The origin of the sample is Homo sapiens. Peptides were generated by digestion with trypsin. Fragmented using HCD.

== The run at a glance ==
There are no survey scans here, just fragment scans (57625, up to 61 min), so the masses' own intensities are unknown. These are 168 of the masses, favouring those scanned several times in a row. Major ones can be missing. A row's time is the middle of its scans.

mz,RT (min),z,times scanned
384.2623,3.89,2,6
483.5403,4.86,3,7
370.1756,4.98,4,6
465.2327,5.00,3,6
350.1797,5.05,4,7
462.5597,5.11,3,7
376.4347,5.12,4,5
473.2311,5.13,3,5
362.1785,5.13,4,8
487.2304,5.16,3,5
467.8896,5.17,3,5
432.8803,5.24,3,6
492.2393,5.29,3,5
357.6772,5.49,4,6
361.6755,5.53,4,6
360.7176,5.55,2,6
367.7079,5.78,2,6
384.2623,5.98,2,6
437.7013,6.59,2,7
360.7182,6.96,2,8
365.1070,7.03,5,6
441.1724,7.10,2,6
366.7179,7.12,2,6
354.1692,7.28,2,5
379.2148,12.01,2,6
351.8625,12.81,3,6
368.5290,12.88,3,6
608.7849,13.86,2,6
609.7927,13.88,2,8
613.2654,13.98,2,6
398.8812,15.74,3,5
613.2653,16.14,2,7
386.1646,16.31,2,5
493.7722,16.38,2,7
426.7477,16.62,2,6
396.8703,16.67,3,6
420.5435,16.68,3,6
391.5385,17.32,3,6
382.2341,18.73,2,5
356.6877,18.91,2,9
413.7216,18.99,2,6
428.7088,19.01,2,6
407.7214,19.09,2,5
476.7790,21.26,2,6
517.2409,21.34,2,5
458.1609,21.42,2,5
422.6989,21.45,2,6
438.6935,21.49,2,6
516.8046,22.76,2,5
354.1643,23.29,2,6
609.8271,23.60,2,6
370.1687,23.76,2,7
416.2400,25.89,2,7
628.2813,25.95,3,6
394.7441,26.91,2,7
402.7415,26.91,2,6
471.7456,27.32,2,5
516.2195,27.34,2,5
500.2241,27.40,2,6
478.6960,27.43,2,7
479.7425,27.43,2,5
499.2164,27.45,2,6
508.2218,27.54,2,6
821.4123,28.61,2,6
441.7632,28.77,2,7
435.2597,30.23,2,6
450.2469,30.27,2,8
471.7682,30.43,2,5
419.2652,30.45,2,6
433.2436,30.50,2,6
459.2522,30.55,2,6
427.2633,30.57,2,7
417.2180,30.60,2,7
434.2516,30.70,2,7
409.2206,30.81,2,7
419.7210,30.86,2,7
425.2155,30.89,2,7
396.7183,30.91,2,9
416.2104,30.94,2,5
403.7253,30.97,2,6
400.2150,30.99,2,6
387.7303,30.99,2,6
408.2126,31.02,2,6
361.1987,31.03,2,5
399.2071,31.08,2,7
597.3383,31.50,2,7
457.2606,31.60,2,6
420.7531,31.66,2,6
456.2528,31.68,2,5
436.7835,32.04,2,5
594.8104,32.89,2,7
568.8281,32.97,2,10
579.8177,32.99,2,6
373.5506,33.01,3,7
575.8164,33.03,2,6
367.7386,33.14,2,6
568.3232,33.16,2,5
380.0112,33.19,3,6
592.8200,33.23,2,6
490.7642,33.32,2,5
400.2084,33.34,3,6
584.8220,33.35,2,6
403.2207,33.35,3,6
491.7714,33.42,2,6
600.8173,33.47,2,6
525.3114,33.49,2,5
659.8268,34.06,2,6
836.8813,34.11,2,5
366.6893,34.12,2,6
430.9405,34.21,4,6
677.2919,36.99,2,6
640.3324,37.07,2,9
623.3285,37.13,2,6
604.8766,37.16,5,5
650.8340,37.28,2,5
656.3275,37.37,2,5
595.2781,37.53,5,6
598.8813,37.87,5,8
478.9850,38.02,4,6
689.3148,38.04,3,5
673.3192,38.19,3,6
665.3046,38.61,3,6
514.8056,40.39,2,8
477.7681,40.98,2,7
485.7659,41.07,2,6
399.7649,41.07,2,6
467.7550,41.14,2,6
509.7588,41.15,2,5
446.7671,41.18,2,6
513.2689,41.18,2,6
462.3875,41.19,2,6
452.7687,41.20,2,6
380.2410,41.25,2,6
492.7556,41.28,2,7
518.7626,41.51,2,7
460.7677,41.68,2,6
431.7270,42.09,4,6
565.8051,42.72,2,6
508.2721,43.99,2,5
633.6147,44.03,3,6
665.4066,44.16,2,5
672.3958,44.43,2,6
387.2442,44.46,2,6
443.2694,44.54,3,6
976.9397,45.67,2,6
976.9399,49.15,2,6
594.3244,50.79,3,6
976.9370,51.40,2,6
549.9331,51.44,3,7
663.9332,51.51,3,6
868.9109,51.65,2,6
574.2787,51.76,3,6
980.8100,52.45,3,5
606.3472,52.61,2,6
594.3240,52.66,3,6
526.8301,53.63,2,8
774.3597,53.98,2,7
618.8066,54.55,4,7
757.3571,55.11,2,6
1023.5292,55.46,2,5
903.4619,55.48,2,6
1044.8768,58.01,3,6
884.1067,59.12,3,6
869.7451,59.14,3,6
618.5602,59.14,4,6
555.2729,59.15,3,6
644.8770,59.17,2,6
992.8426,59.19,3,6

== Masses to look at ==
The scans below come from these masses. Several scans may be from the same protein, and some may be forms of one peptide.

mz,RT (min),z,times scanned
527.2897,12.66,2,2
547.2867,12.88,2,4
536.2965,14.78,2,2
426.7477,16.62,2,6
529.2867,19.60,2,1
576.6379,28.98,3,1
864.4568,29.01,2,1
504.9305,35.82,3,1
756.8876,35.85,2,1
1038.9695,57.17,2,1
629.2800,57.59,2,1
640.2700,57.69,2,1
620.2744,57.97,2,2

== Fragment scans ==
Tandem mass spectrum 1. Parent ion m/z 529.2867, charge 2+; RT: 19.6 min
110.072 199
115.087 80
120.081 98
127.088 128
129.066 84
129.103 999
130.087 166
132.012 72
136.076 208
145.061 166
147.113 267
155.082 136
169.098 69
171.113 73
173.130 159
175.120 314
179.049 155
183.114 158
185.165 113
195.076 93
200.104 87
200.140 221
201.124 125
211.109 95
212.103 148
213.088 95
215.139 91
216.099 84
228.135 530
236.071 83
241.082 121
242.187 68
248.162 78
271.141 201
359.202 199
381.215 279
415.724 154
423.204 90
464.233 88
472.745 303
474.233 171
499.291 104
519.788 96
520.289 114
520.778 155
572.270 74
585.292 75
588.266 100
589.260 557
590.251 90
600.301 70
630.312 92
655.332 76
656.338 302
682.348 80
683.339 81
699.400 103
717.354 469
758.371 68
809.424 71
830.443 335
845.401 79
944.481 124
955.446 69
Best hit: INLKDDSPR
Reliability: firm, 99%
Protein: Bridge-like lipid transfer protein family member 3B (BLTP3B, A0JNW5)
Marked peaks:
| m/z | ion |
|---|---|
| 175.120 | y1 |
| 200.140 | a2 |
| 211.109 | b2-NH3 |
| 228.135 | b2 |
| 359.202 | y3 |
| 415.724 | y7 2+ |
| 464.233 | y8-NH3 2+ |
| 472.745 | y8 2+ |
| 474.233 | y4 |
| 520.778 | p-NH3 2+ |
| 589.260 | y5 |
| 682.348 | b6-NH3 |
| 717.354 | y6 |
| 830.443 | y7 |
| 944.481 | y8 |

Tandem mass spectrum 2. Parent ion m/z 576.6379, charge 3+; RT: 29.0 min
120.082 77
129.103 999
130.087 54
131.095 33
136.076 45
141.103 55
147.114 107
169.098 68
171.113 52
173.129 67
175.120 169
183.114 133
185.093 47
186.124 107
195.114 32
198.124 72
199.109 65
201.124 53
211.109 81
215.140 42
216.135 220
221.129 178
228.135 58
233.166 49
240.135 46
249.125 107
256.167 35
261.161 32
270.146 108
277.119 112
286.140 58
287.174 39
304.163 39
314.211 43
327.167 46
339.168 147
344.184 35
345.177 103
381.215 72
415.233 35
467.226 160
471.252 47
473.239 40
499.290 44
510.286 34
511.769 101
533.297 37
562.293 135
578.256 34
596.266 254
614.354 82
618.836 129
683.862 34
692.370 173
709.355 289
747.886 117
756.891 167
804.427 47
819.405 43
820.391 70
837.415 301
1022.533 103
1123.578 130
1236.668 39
Best hit: SKEFLTK[Carbamidomethyl]QIEYER
Reliability: good, 90%
Protein: Cyclic GMP-AMP synthase (CGAS, Q8N884)
Marked peaks:
| m/z | ion |
|---|---|
| 120.082 | F immonium |
| 136.076 | Y immonium |
| 175.120 | y1 |
| 198.124 | b2-H2O |
| 199.109 | b2-NH3 |
| 215.140 | int. LT |
| 216.135 | b2 |
| 233.166 | int. FL-CO |
| 249.125 | int. EF-CO |
| 261.161 | int. FL |
| 277.119 | int. EF |
| 287.174 | int. TK[Carbamidomethyl] |
| 304.163 | y2 |
| 327.167 | b3-H2O |
| 345.177 | b3 |
| 415.233 | int. TK[Carbamidomethyl]Q |
| 467.226 | y3 |
| 510.286 | b8 2+ |
| 511.769 | y7 2+ |
| 562.293 | y8 2+ |
| 578.256 | y4-H2O |
| 596.266 | y4 |
| 618.836 | y9 2+ |
| 683.862 | y10-NH3 2+ |
| 692.370 | y10 2+ |
| 709.355 | y5 |
| 747.886 | y11-H2O 2+ |
| 756.891 | y11 2+ |
| 819.405 | y6-H2O |
| 820.391 | y6-NH3 |
| 837.415 | y6 |
| 1022.533 | y7 |
| 1123.578 | y8 |
| 1236.668 | y9 |

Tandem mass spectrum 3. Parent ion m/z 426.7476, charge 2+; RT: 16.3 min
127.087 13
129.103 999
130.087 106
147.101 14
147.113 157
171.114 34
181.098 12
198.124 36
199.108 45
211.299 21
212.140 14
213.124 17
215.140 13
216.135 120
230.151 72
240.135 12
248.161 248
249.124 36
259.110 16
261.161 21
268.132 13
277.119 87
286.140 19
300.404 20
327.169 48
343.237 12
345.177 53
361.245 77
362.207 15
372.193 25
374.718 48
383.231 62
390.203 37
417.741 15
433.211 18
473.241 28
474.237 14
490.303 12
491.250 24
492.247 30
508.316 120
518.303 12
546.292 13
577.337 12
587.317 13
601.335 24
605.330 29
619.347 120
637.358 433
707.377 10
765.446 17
Against scan 2, this peptide measures about 875.41 Da lighter. Shared peaks include scan 2's b2 and b3. Shifted by that mass: that scan's y8 to 248.161 (y2 here).
Best hit: SKEFLTK
Reliability: firm, 99%
Protein: Cyclic GMP-AMP synthase (CGAS, Q8N884)
Marked peaks:
| m/z | ion |
|---|---|
| 129.103 | y1-H2O |
| 130.087 | y1-NH3 |
| 147.113 | y1 |
| 198.124 | b2-H2O |
| 199.108 | b2-NH3 |
| 215.140 | int. LT |
| 216.135 | b2 |
| 230.151 | y2-H2O |
| 248.161 | y2 |
| 249.124 | int. EF-CO |
| 259.110 | int. EF-H2O |
| 261.161 | int. FL |
| 277.119 | int. EF |
| 327.169 | b3-H2O |
| 343.237 | y3-H2O |
| 345.177 | b3 |
| 361.245 | y3 |
| 362.207 | int. FLT |
| 372.193 | int. EFL-H2O |
| 374.718 | y6-NH3 2+ |
| 383.231 | y6 2+ |
| 390.203 | int. EFL |
| 417.741 | p-H2O 2+ |
| 474.237 | b4-H2O |
| 490.303 | y4-H2O |
| 491.250 | int. EFLT |
| 492.247 | b4 |
| 508.316 | y4 |
| 577.337 | a5 |
| 587.317 | b5-H2O |
| 605.330 | b5 |
| 619.347 | y5-H2O |
| 637.358 | y5 |
| 765.446 | y6 |

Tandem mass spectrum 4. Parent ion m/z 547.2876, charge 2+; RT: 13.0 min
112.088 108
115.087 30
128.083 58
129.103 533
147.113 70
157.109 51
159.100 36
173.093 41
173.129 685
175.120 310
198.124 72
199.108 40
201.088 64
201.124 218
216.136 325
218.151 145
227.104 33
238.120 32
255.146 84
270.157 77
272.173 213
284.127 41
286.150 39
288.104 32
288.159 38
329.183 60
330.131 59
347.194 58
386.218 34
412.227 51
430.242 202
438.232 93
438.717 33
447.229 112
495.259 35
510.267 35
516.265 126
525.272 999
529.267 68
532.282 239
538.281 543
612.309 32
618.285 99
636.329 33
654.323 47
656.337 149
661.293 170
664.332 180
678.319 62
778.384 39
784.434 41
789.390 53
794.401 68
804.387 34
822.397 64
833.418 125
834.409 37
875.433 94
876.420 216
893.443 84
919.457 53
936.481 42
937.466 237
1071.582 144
Best hit: SISKPEGTPR with a sodium ion in place of a proton (+21.982 Da) (unlocalised)
Reliability: good, 90%
Marked peaks:
| m/z | ion |
|---|---|
| 112.088 | R-NH3 immonium |
| 157.109 | y1-H2O |
| 173.129 | a2 |
| 175.120 | y1 |
| 198.124 | int. SK-H2O |
| 199.108 | int. TP |
| 201.124 | b2 |
| 216.136 | int. SK |
| 255.146 | y2-NH3 |
| 272.173 | y2 |
| 288.159 | b3 |
| 412.227 | y4-H2O |
| 430.242 | y4 |
| 438.717 | y8-NH3 2+ |
| 447.229 | y8 2+ |
| 495.259 | y9-NH3 2+ |
| 538.281 | p-H2O 2+ |
| 661.293 | y6-NH3 |
| 664.332 | b6 |
| 678.319 | y6 |
| 789.390 | y7-NH3 |
| 794.401 | a8 |
| 804.387 | b8-H2O |
| 822.397 | b8 |
| 875.433 | y8-H2O |
| 876.420 | y8-NH3 |
| 893.443 | y8 |
| 919.457 | b9 |

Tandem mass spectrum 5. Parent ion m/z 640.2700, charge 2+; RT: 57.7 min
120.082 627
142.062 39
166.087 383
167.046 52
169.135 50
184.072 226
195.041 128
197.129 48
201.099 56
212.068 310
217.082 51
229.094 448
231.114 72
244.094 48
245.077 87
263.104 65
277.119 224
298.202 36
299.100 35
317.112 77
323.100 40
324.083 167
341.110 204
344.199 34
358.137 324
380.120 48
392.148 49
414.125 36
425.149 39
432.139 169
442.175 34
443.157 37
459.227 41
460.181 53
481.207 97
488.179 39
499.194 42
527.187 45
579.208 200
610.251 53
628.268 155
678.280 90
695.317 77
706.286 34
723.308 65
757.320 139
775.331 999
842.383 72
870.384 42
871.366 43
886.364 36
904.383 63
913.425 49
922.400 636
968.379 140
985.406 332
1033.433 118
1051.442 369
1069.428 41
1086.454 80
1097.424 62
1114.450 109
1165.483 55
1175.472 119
Best hit: NNEFPVFDEF, carrying a sodium ion in place of a proton (+21.982 Da) at an undetermined site
Reliability: good, 90%
Protein: Cyclic GMP-AMP synthase (CGAS, Q8N884)
Marked peaks:
| m/z | ion |
|---|---|
| 120.082 | F immonium |
| 166.087 | y1 |
| 169.135 | int. PV-CO |
| 197.129 | int. PV |
| 201.099 | a2 |
| 212.068 | b2-NH3 |
| 229.094 | b2 |
| 244.094 | int. NE |
| 277.119 | y2-H2O |
| 341.110 | b3-NH3 |
| 344.199 | int. FPV |
| 358.137 | b3 |
| 414.125 | y3-H2O |
| 432.139 | y3 |
| 481.207 | int. PVFD[Cation:Na] |
| 488.179 | b4-NH3 |
| 579.208 | y4 |
| 610.251 | int. PVFD[Cation:Na]E |
| 678.280 | y5 |
| 757.320 | y6-H2O |
| 775.331 | y6 |
| 904.383 | y7-H2O |
| 922.400 | y7 |
| 968.379 | b8-NH3 |
| 985.406 | b8 |
| 1033.433 | y8-H2O |
| 1051.442 | y8 |
| 1086.454 | a9 |
| 1097.424 | b9-NH3 |
| 1114.450 | b9 |
| 1165.483 | y9 |

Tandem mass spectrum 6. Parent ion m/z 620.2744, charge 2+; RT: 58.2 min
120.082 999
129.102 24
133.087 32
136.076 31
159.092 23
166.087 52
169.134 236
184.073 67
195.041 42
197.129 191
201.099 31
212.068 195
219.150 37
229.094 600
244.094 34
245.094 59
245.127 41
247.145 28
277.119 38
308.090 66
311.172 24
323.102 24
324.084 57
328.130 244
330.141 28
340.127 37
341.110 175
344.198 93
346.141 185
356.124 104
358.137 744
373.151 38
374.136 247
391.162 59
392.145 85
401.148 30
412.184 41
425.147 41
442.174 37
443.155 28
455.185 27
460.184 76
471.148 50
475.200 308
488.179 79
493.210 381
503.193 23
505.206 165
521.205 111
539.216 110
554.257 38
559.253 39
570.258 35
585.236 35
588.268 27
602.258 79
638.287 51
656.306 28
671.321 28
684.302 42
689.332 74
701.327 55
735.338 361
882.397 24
Compared with scan 5, this peptide measures about 39.99 Da lighter. The peaks in common include that scan's b2, b3 and y1. Moved by the same mass: that scan's y3 to 392.145, y4 to 539.216, y5 to 638.287, y6 to 735.338, y7 to 882.397.
Best hit: NNEFPVFD[Dehydrated]EF
Reliability: fair, 65%
Other candidates: NNEFPVFDE[Dehydrated]F (speculative, 25%)
Protein: Cyclic GMP-AMP synthase (CGAS, Q8N884)
Marked peaks, assuming the first:
| m/z | ion |
|---|---|
| 120.082 | F immonium |
| 166.087 | y1 |
| 169.134 | int. PV-CO |
| 197.129 | int. PV |
| 201.099 | a2 |
| 212.068 | b2-NH3 |
| 219.150 | int. VF-CO |
| 229.094 | b2 |
| 244.094 | int. NE |
| 245.094 | int. FD[Dehydrated] |
| 245.127 | int. FP |
| 247.145 | int. VF |
| 277.119 | y2-H2O |
| 330.141 | a3 |
| 340.127 | b3-H2O |
| 341.110 | b3-NH3 |
| 344.198 | int. FPV |
| 358.137 | b3 |
| 373.151 | int. NEF-H2O |
| 374.136 | y3-H2O |
| 391.162 | int. NEF |
| 392.145 | y3 |
| 488.179 | b4-NH3 |
| 505.206 | b4 |
| 521.205 | y4-H2O |
| 539.216 | y4 |
| 570.258 | int. PVFD[Dehydrated]E |
| 585.236 | b5-NH3 |
| 602.258 | b5 |
| 638.287 | y5 |
| 684.302 | b6-NH3 |
| 701.327 | b6 |
| 735.338 | y6 |
| 882.397 | y7 |

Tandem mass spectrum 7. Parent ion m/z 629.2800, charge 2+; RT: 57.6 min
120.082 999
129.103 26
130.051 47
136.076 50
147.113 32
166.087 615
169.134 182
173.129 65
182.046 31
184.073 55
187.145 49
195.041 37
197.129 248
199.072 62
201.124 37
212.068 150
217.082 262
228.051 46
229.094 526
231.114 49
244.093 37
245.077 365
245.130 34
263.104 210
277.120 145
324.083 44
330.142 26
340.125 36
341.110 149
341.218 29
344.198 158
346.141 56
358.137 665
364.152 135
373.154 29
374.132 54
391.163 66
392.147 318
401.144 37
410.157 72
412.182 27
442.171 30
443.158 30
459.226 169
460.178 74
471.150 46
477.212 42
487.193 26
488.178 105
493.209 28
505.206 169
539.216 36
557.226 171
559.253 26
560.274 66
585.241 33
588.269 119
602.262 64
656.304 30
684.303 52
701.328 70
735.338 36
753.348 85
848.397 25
Relative to scan 5, this peptide measures about 21.98 Da lighter. Recurring here: that scan's b2, b3 and y1. Shifted by that mass: that scan's y3 to 410.157, y4 to 557.226, y6 to 753.348.
Best hit: NNEFPVFDEF
Reliability: firm, 99%
Protein: Cyclic GMP-AMP synthase (CGAS, Q8N884)
Marked peaks:
| m/z | ion |
|---|---|
| 120.082 | F immonium |
| 166.087 | y1 |
| 169.134 | int. PV-CO |
| 197.129 | int. PV |
| 212.068 | b2-NH3 |
| 217.082 | int. DE-CO |
| 229.094 | b2 |
| 244.093 | int. NE |
| 245.077 | int. DE |
| 245.130 | int. FP |
| 263.104 | int. FD |
| 277.120 | y2-H2O |
| 330.142 | a3 |
| 340.125 | b3-H2O |
| 341.110 | b3-NH3 |
| 344.198 | int. FPV |
| 358.137 | b3 |
| 373.154 | int. NEF-H2O |
| 391.163 | int. NEF |
| 392.147 | y3-H2O |
| 410.157 | y3 |
| 459.226 | int. PVFD |
| 477.212 | a4 |
| 487.193 | b4-H2O |
| 488.178 | b4-NH3 |
| 505.206 | b4 |
| 539.216 | y4-H2O |
| 557.226 | y4 |
| 588.269 | int. PVFDE |
| 602.262 | b5 |
| 684.303 | b6-NH3 |
| 701.328 | b6 |
| 735.338 | y6-H2O |
| 753.348 | y6 |
| 848.397 | b7 |

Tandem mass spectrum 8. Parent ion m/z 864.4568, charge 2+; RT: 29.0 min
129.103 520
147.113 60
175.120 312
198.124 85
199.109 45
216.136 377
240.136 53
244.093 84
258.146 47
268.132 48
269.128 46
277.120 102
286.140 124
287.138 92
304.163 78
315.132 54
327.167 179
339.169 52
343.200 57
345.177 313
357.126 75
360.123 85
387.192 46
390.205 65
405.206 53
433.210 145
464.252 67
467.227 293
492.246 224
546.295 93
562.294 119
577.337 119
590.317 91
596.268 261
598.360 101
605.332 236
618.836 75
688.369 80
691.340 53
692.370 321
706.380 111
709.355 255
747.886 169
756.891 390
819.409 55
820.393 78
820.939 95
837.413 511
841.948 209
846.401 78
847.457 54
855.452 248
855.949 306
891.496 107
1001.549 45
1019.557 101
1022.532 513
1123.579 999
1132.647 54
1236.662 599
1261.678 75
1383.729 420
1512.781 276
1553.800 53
Same neutral mass as scan 2, in a different charge state and at about the same time. Shared peaks include scan 2's y6, y7, y8, y8 2+, y9, y9 2+, y10 2+ and y11 2+.
Best hit: SKEFLTK[Carbamidomethyl]QIEYER
Reliability: good, 90%
Protein: Cyclic GMP-AMP synthase (CGAS, Q8N884)
Marked peaks:
| m/z | ion |
|---|---|
| 175.120 | y1 |
| 198.124 | b2-H2O |
| 199.109 | b2-NH3 |
| 216.136 | b2 |
| 240.136 | int. KE-H2O |
| 258.146 | int. KE |
| 277.120 | int. EF |
| 287.138 | y2-NH3 |
| 304.163 | y2 |
| 327.167 | b3-H2O |
| 345.177 | b3 |
| 390.205 | int. EFL |
| 464.252 | a4 |
| 467.227 | y3 |
| 492.246 | b4 |
| 562.294 | y8 2+ |
| 577.337 | a5 |
| 596.268 | y4 |
| 605.332 | b5 |
| 618.836 | y9 2+ |
| 688.369 | b6-H2O |
| 691.340 | y5-H2O |
| 692.370 | y10 2+ |
| 706.380 | b6 |
| 709.355 | y5 |
| 747.886 | y11-H2O 2+ |
| 756.891 | y11 2+ |
| 819.409 | y6-H2O |
| 820.393 | y6-NH3 |
| 820.939 | y12 2+ |
| 837.413 | y6 |
| 855.452 | p-H2O 2+ |
| 855.949 | p-NH3 2+ |
| 891.496 | b7 |
| 1001.549 | b8-H2O |
| 1019.557 | b8 |
| 1022.532 | y7 |
| 1123.579 | y8 |
| 1132.647 | b9 |
| 1236.662 | y9 |
| 1261.678 | b10 |
| 1383.729 | y10 |
| 1512.781 | y11 |
| 1553.800 | b12 |

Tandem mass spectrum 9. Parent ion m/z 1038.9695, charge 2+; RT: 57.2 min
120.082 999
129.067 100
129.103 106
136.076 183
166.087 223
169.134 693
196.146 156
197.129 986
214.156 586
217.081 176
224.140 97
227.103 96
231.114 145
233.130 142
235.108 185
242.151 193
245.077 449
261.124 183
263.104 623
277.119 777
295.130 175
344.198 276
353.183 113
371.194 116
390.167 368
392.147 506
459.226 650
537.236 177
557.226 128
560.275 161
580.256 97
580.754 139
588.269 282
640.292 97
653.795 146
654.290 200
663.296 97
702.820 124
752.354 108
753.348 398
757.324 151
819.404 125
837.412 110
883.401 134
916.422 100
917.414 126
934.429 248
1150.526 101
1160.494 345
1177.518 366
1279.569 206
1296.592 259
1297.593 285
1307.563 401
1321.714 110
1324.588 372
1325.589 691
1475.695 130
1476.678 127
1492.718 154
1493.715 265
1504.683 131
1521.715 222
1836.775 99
Relative to scan 7, this peptide measures about 819.38 Da heavier. Shared peaks include scan 7's y1, y4 and y6. Moved by the same mass: that scan's b3 to 1177.518 (b9 here), b4 to 1324.588 (b10 here).
Best hit: QIEYERN[Deamidated]NEFPVFDEF
Reliability: good, 95%
Protein: Cyclic GMP-AMP synthase (CGAS, Q8N884)
Marked peaks:
| m/z | ion |
|---|---|
| 120.082 | F immonium |
| 136.076 | Y immonium |
| 166.087 | y1 |
| 169.134 | int. PV-CO |
| 197.129 | int. PV |
| 214.156 | a2 |
| 217.081 | int. DE-CO |
| 224.140 | b2-H2O |
| 235.108 | int. FD-CO |
| 242.151 | b2 |
| 245.077 | int. DE |
| 263.104 | int. FD |
| 277.119 | y2-H2O |
| 295.130 | y2 |
| 344.198 | int. FPV |
| 353.183 | b3-H2O |
| 371.194 | b3 |
| 392.147 | y3-H2O |
| 459.226 | int. PVFD |
| 557.226 | y4 |
| 580.256 | b9-H2O 2+ |
| 580.754 | b9-NH3 2+ |
| 588.269 | int. PVFDE |
| 653.795 | b10-H2O 2+ |
| 654.290 | b10-NH3 2+ |
| 663.296 | b5 |
| 753.348 | y6 |
| 819.404 | b6 |
| 883.401 | b14-NH3 2+ |
| 916.422 | b7-H2O |
| 934.429 | b7 |
| 1160.494 | b9-NH3 |
| 1177.518 | b9 |
| 1296.592 | a10 |
| 1297.593 | a10 iso1 |
| 1307.563 | b10-NH3 |
| 1324.588 | b10 |

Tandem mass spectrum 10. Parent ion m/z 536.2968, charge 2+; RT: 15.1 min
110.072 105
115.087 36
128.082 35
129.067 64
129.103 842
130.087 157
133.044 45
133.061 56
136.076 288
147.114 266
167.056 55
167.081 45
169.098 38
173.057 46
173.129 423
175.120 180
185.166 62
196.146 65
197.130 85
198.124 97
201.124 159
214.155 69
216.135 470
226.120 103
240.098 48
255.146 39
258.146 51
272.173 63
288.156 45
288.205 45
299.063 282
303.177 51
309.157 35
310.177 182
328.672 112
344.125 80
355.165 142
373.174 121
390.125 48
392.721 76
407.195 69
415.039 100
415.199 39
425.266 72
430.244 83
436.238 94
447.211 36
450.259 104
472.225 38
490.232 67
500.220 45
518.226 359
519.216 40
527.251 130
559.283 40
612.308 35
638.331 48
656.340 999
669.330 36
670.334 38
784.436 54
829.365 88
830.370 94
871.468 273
Relative to scan 4, the neutral mass is about 21.98 Da lighter. The peaks in common include scan 4's b2, b3, y1, y2 and y4. Moved by the same mass, divided by the ion's charge: that scan's y6 to 656.340, y8 to 871.468, y8 2+ to 436.238.
Best hit: SISKPEGTPR
Reliability: firm, 99%
Marked peaks:
| m/z | ion |
|---|---|
| 173.129 | a2 |
| 175.120 | y1 |
| 201.124 | b2 |
| 255.146 | y2-NH3 |
| 272.173 | y2 |
| 288.156 | b3 |
| 328.672 | y6 2+ |
| 392.721 | y7 2+ |
| 430.244 | y4 |
| 436.238 | y8 2+ |
| 559.283 | y5 |
| 638.331 | y6-H2O |
| 656.340 | y6 |
| 784.436 | y7 |
| 871.468 | y8 |

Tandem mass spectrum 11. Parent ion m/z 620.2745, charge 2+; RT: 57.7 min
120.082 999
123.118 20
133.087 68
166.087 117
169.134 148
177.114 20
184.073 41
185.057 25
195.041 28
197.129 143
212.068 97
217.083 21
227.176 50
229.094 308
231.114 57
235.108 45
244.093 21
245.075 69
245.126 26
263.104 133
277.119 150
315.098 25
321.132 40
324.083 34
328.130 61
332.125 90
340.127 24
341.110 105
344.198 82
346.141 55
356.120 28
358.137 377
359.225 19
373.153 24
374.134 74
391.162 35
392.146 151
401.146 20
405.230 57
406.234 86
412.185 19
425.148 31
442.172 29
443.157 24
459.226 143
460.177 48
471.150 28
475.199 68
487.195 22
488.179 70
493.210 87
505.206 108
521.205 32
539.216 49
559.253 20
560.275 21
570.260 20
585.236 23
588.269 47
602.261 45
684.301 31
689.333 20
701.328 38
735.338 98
Compared with scan 7, this peptide measures about 18.01 Da lighter. The peaks in common include scan 7's b2, b3, b4, b5, b6 and y1. Moved by the same mass: scan 7's y3 to 392.146, y4 to 539.216, y6 to 735.338.
Best hit: NNEFPVFD[Dehydrated]EF
Reliability: tentative, 50%
Other candidates: NNEFPVFDE[Dehydrated]F (tentative, 40%)
Protein: Cyclic GMP-AMP synthase (CGAS, Q8N884)
Marked peaks, assuming the first:
| m/z | ion |
|---|---|
| 120.082 | F immonium |
| 166.087 | y1 |
| 169.134 | int. PV-CO |
| 197.129 | int. PV |
| 212.068 | b2-NH3 |
| 229.094 | b2 |
| 244.093 | int. NE |
| 277.119 | y2-H2O |
| 340.127 | b3-H2O |
| 341.110 | b3-NH3 |
| 344.198 | int. FPV |
| 358.137 | b3 |
| 373.153 | int. NEF-H2O |
| 374.134 | y3-H2O |
| 391.162 | int. NEF |
| 392.146 | y3 |
| 487.195 | b4-H2O |
| 488.179 | b4-NH3 |
| 505.206 | b4 |
| 521.205 | y4-H2O |
| 539.216 | y4 |
| 570.260 | int. PVFD[Dehydrated]E |
| 585.236 | b5-NH3 |
| 602.261 | b5 |
| 684.301 | b6-NH3 |
| 701.328 | b6 |
| 735.338 | y6 |

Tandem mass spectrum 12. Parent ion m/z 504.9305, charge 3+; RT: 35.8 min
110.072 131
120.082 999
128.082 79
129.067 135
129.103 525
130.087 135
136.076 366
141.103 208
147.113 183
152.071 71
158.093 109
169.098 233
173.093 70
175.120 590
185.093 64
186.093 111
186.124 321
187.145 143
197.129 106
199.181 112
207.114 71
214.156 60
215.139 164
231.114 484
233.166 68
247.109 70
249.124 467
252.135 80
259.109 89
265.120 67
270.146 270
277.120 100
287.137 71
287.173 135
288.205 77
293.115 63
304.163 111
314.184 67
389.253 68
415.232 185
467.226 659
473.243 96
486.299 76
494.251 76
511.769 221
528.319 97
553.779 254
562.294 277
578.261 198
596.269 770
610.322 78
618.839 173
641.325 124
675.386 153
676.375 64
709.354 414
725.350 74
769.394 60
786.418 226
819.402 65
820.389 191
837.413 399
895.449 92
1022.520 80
Relative to scan 2, the neutral mass is about 215.12 Da lighter. Recurring here: that scan's y2, y3, y4, y5, y6, y7 2+, y8 2+ and y9 2+.
Best hit: EFLTK[Carbamidomethyl]QIEYER
Reliability: good, 90%
Protein: Cyclic GMP-AMP synthase (CGAS, Q8N884)
Marked peaks:
| m/z | ion |
|---|---|
| 120.082 | F immonium |
| 136.076 | Y immonium |
| 158.093 | y1-NH3 |
| 175.120 | y1 |
| 187.145 | int. LT-CO |
| 197.129 | int. LT-H2O |
| 215.139 | int. LT |
| 249.124 | a2 |
| 259.109 | b2-H2O |
| 265.120 | int. EY-CO |
| 277.120 | b2 |
| 287.137 | y2-NH3 |
| 287.173 | int. TK[Carbamidomethyl] |
| 293.115 | int. EY |
| 304.163 | y2 |
| 314.184 | int. K[Carbamidomethyl]Q |
| 415.232 | int. TK[Carbamidomethyl]Q |
| 467.226 | y3 |
| 473.243 | b4-H2O |
| 511.769 | y7 2+ |
| 528.319 | int. LTK[Carbamidomethyl]Q |
| 553.779 | y8-NH3 2+ |
| 562.294 | y8 2+ |
| 578.261 | y4-H2O |
| 596.269 | y4 |
| 610.322 | y9-NH3 2+ |
| 618.839 | y9 2+ |
| 676.375 | b5 |
| 709.354 | y5 |
| 786.418 | b6-H2O |
| 819.402 | y6-H2O |
| 820.389 | y6-NH3 |
| 837.413 | y6 |

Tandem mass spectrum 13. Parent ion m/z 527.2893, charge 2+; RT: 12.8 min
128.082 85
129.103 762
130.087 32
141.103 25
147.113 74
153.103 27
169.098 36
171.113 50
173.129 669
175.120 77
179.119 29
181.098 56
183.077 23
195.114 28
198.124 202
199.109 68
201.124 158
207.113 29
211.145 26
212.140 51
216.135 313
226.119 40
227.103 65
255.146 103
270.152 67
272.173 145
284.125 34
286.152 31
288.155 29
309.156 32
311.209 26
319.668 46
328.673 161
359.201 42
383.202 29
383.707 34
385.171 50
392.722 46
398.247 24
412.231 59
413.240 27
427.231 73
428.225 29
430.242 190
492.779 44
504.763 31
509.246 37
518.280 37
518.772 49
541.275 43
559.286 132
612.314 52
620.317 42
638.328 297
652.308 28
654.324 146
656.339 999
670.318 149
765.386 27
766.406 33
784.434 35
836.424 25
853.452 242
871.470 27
Against scan 10, this peptide measures about 18.01 Da lighter. Shared peaks include scan 10's y1, y2, y4, y5, y6, y6 2+, y7 and y7 2+. Shifted by that mass, divided by the ion's charge: scan 10's y8 to 853.452, y8 2+ to 427.231.
Best hit: SIS[Dehydrated]KPEGTPR
Reliability: good, 90%
Marked peaks:
| m/z | ion |
|---|---|
| 171.113 | int. TP-CO |
| 173.129 | a2 |
| 175.120 | y1 |
| 181.098 | int. TP-H2O |
| 198.124 | int. S[Dehydrated]K |
| 199.109 | int. TP |
| 201.124 | b2 |
| 227.103 | int. PE |
| 255.146 | y2-NH3 |
| 272.173 | y2 |
| 284.125 | int. PEG |
| 311.209 | int. IS[Dehydrated]K |
| 319.668 | y6-H2O 2+ |
| 328.673 | y6 2+ |
| 385.171 | int. PEGT |
| 392.722 | y7 2+ |
| 412.231 | y4-H2O |
| 427.231 | y8 2+ |
| 430.242 | y4 |
| 518.280 | p-H2O 2+ |
| 518.772 | p-NH3 2+ |
| 541.275 | y5-H2O |
| 559.286 | y5 |
| 638.328 | y6-H2O |
| 656.339 | y6 |
| 765.386 | b8-NH3 |
| 784.434 | y7 |
| 836.424 | y8-NH3 |
| 853.452 | y8 |

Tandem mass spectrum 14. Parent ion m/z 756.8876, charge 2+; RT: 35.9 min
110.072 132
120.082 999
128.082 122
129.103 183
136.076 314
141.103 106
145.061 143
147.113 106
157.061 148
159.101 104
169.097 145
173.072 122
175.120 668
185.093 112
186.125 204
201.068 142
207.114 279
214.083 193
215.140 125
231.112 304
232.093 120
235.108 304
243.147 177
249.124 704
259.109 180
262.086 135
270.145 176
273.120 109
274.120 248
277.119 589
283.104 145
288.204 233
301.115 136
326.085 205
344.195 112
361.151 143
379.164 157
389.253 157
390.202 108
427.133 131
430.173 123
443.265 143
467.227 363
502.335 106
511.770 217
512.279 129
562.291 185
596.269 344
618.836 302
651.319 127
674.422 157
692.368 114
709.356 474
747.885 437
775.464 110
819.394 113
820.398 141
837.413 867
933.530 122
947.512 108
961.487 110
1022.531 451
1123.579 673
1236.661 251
Same neutral mass as scan 12, at another charge and at about the same time. The peaks in common include scan 12's y1, y3, y4, y5, y6, y7 2+, y8 2+ and y9 2+.
Best hit: EFLTK[Carbamidomethyl]QIEYER
Reliability: good, 90%
Protein: Cyclic GMP-AMP synthase (CGAS, Q8N884)
Marked peaks:
| m/z | ion |
|---|---|
| 120.082 | F immonium |
| 136.076 | Y immonium |
| 175.120 | y1 |
| 215.140 | int. LT |
| 249.124 | a2 |
| 259.109 | b2-H2O |
| 277.119 | b2 |
| 390.202 | b3 |
| 467.227 | y3 |
| 511.770 | y7 2+ |
| 562.291 | y8 2+ |
| 596.269 | y4 |
| 618.836 | y9 2+ |
| 692.368 | y10 2+ |
| 709.356 | y5 |
| 747.885 | p-H2O 2+ |
| 837.413 | y6 |
| 1022.531 | y7 |
| 1123.579 | y8 |
| 1236.661 | y9 |

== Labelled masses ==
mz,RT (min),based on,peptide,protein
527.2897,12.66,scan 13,SIS[Dehydrated]KPEGTPR,-
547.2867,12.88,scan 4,"SISKPEGTPR plus a sodium ion in place of a proton (+21.982 Da), site not determined",-
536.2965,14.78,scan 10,SISKPEGTPR,-
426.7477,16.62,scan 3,SKEFLTK,CGAS
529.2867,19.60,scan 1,INLKDDSPR,BLTP3B
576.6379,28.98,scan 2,SKEFLTK[Carbamidomethyl]QIEYER,CGAS
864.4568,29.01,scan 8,SKEFLTK[Carbamidomethyl]QIEYER,CGAS
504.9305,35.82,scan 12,EFLTK[Carbamidomethyl]QIEYER,CGAS
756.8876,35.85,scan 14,EFLTK[Carbamidomethyl]QIEYER,CGAS
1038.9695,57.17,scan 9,QIEYERN[Deamidated]NEFPVFDEF,CGAS
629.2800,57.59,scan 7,NNEFPVFDEF,CGAS
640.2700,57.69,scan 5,"NNEFPVFDEF and a sodium ion in place of a proton (+21.982 Da), position not fixed by the fragments",CGAS
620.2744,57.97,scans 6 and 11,NNEFPVFD[Dehydrated]EF (site uncertain),CGAS

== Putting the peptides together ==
- Scans 2, 3, 5, 6, 7, 8, 9, 11, 12 and 14: 5 peptides of Cyclic GMP-AMP synthase (CGAS, Q8N884). These scans cover residues 500-522 of its 522 residues.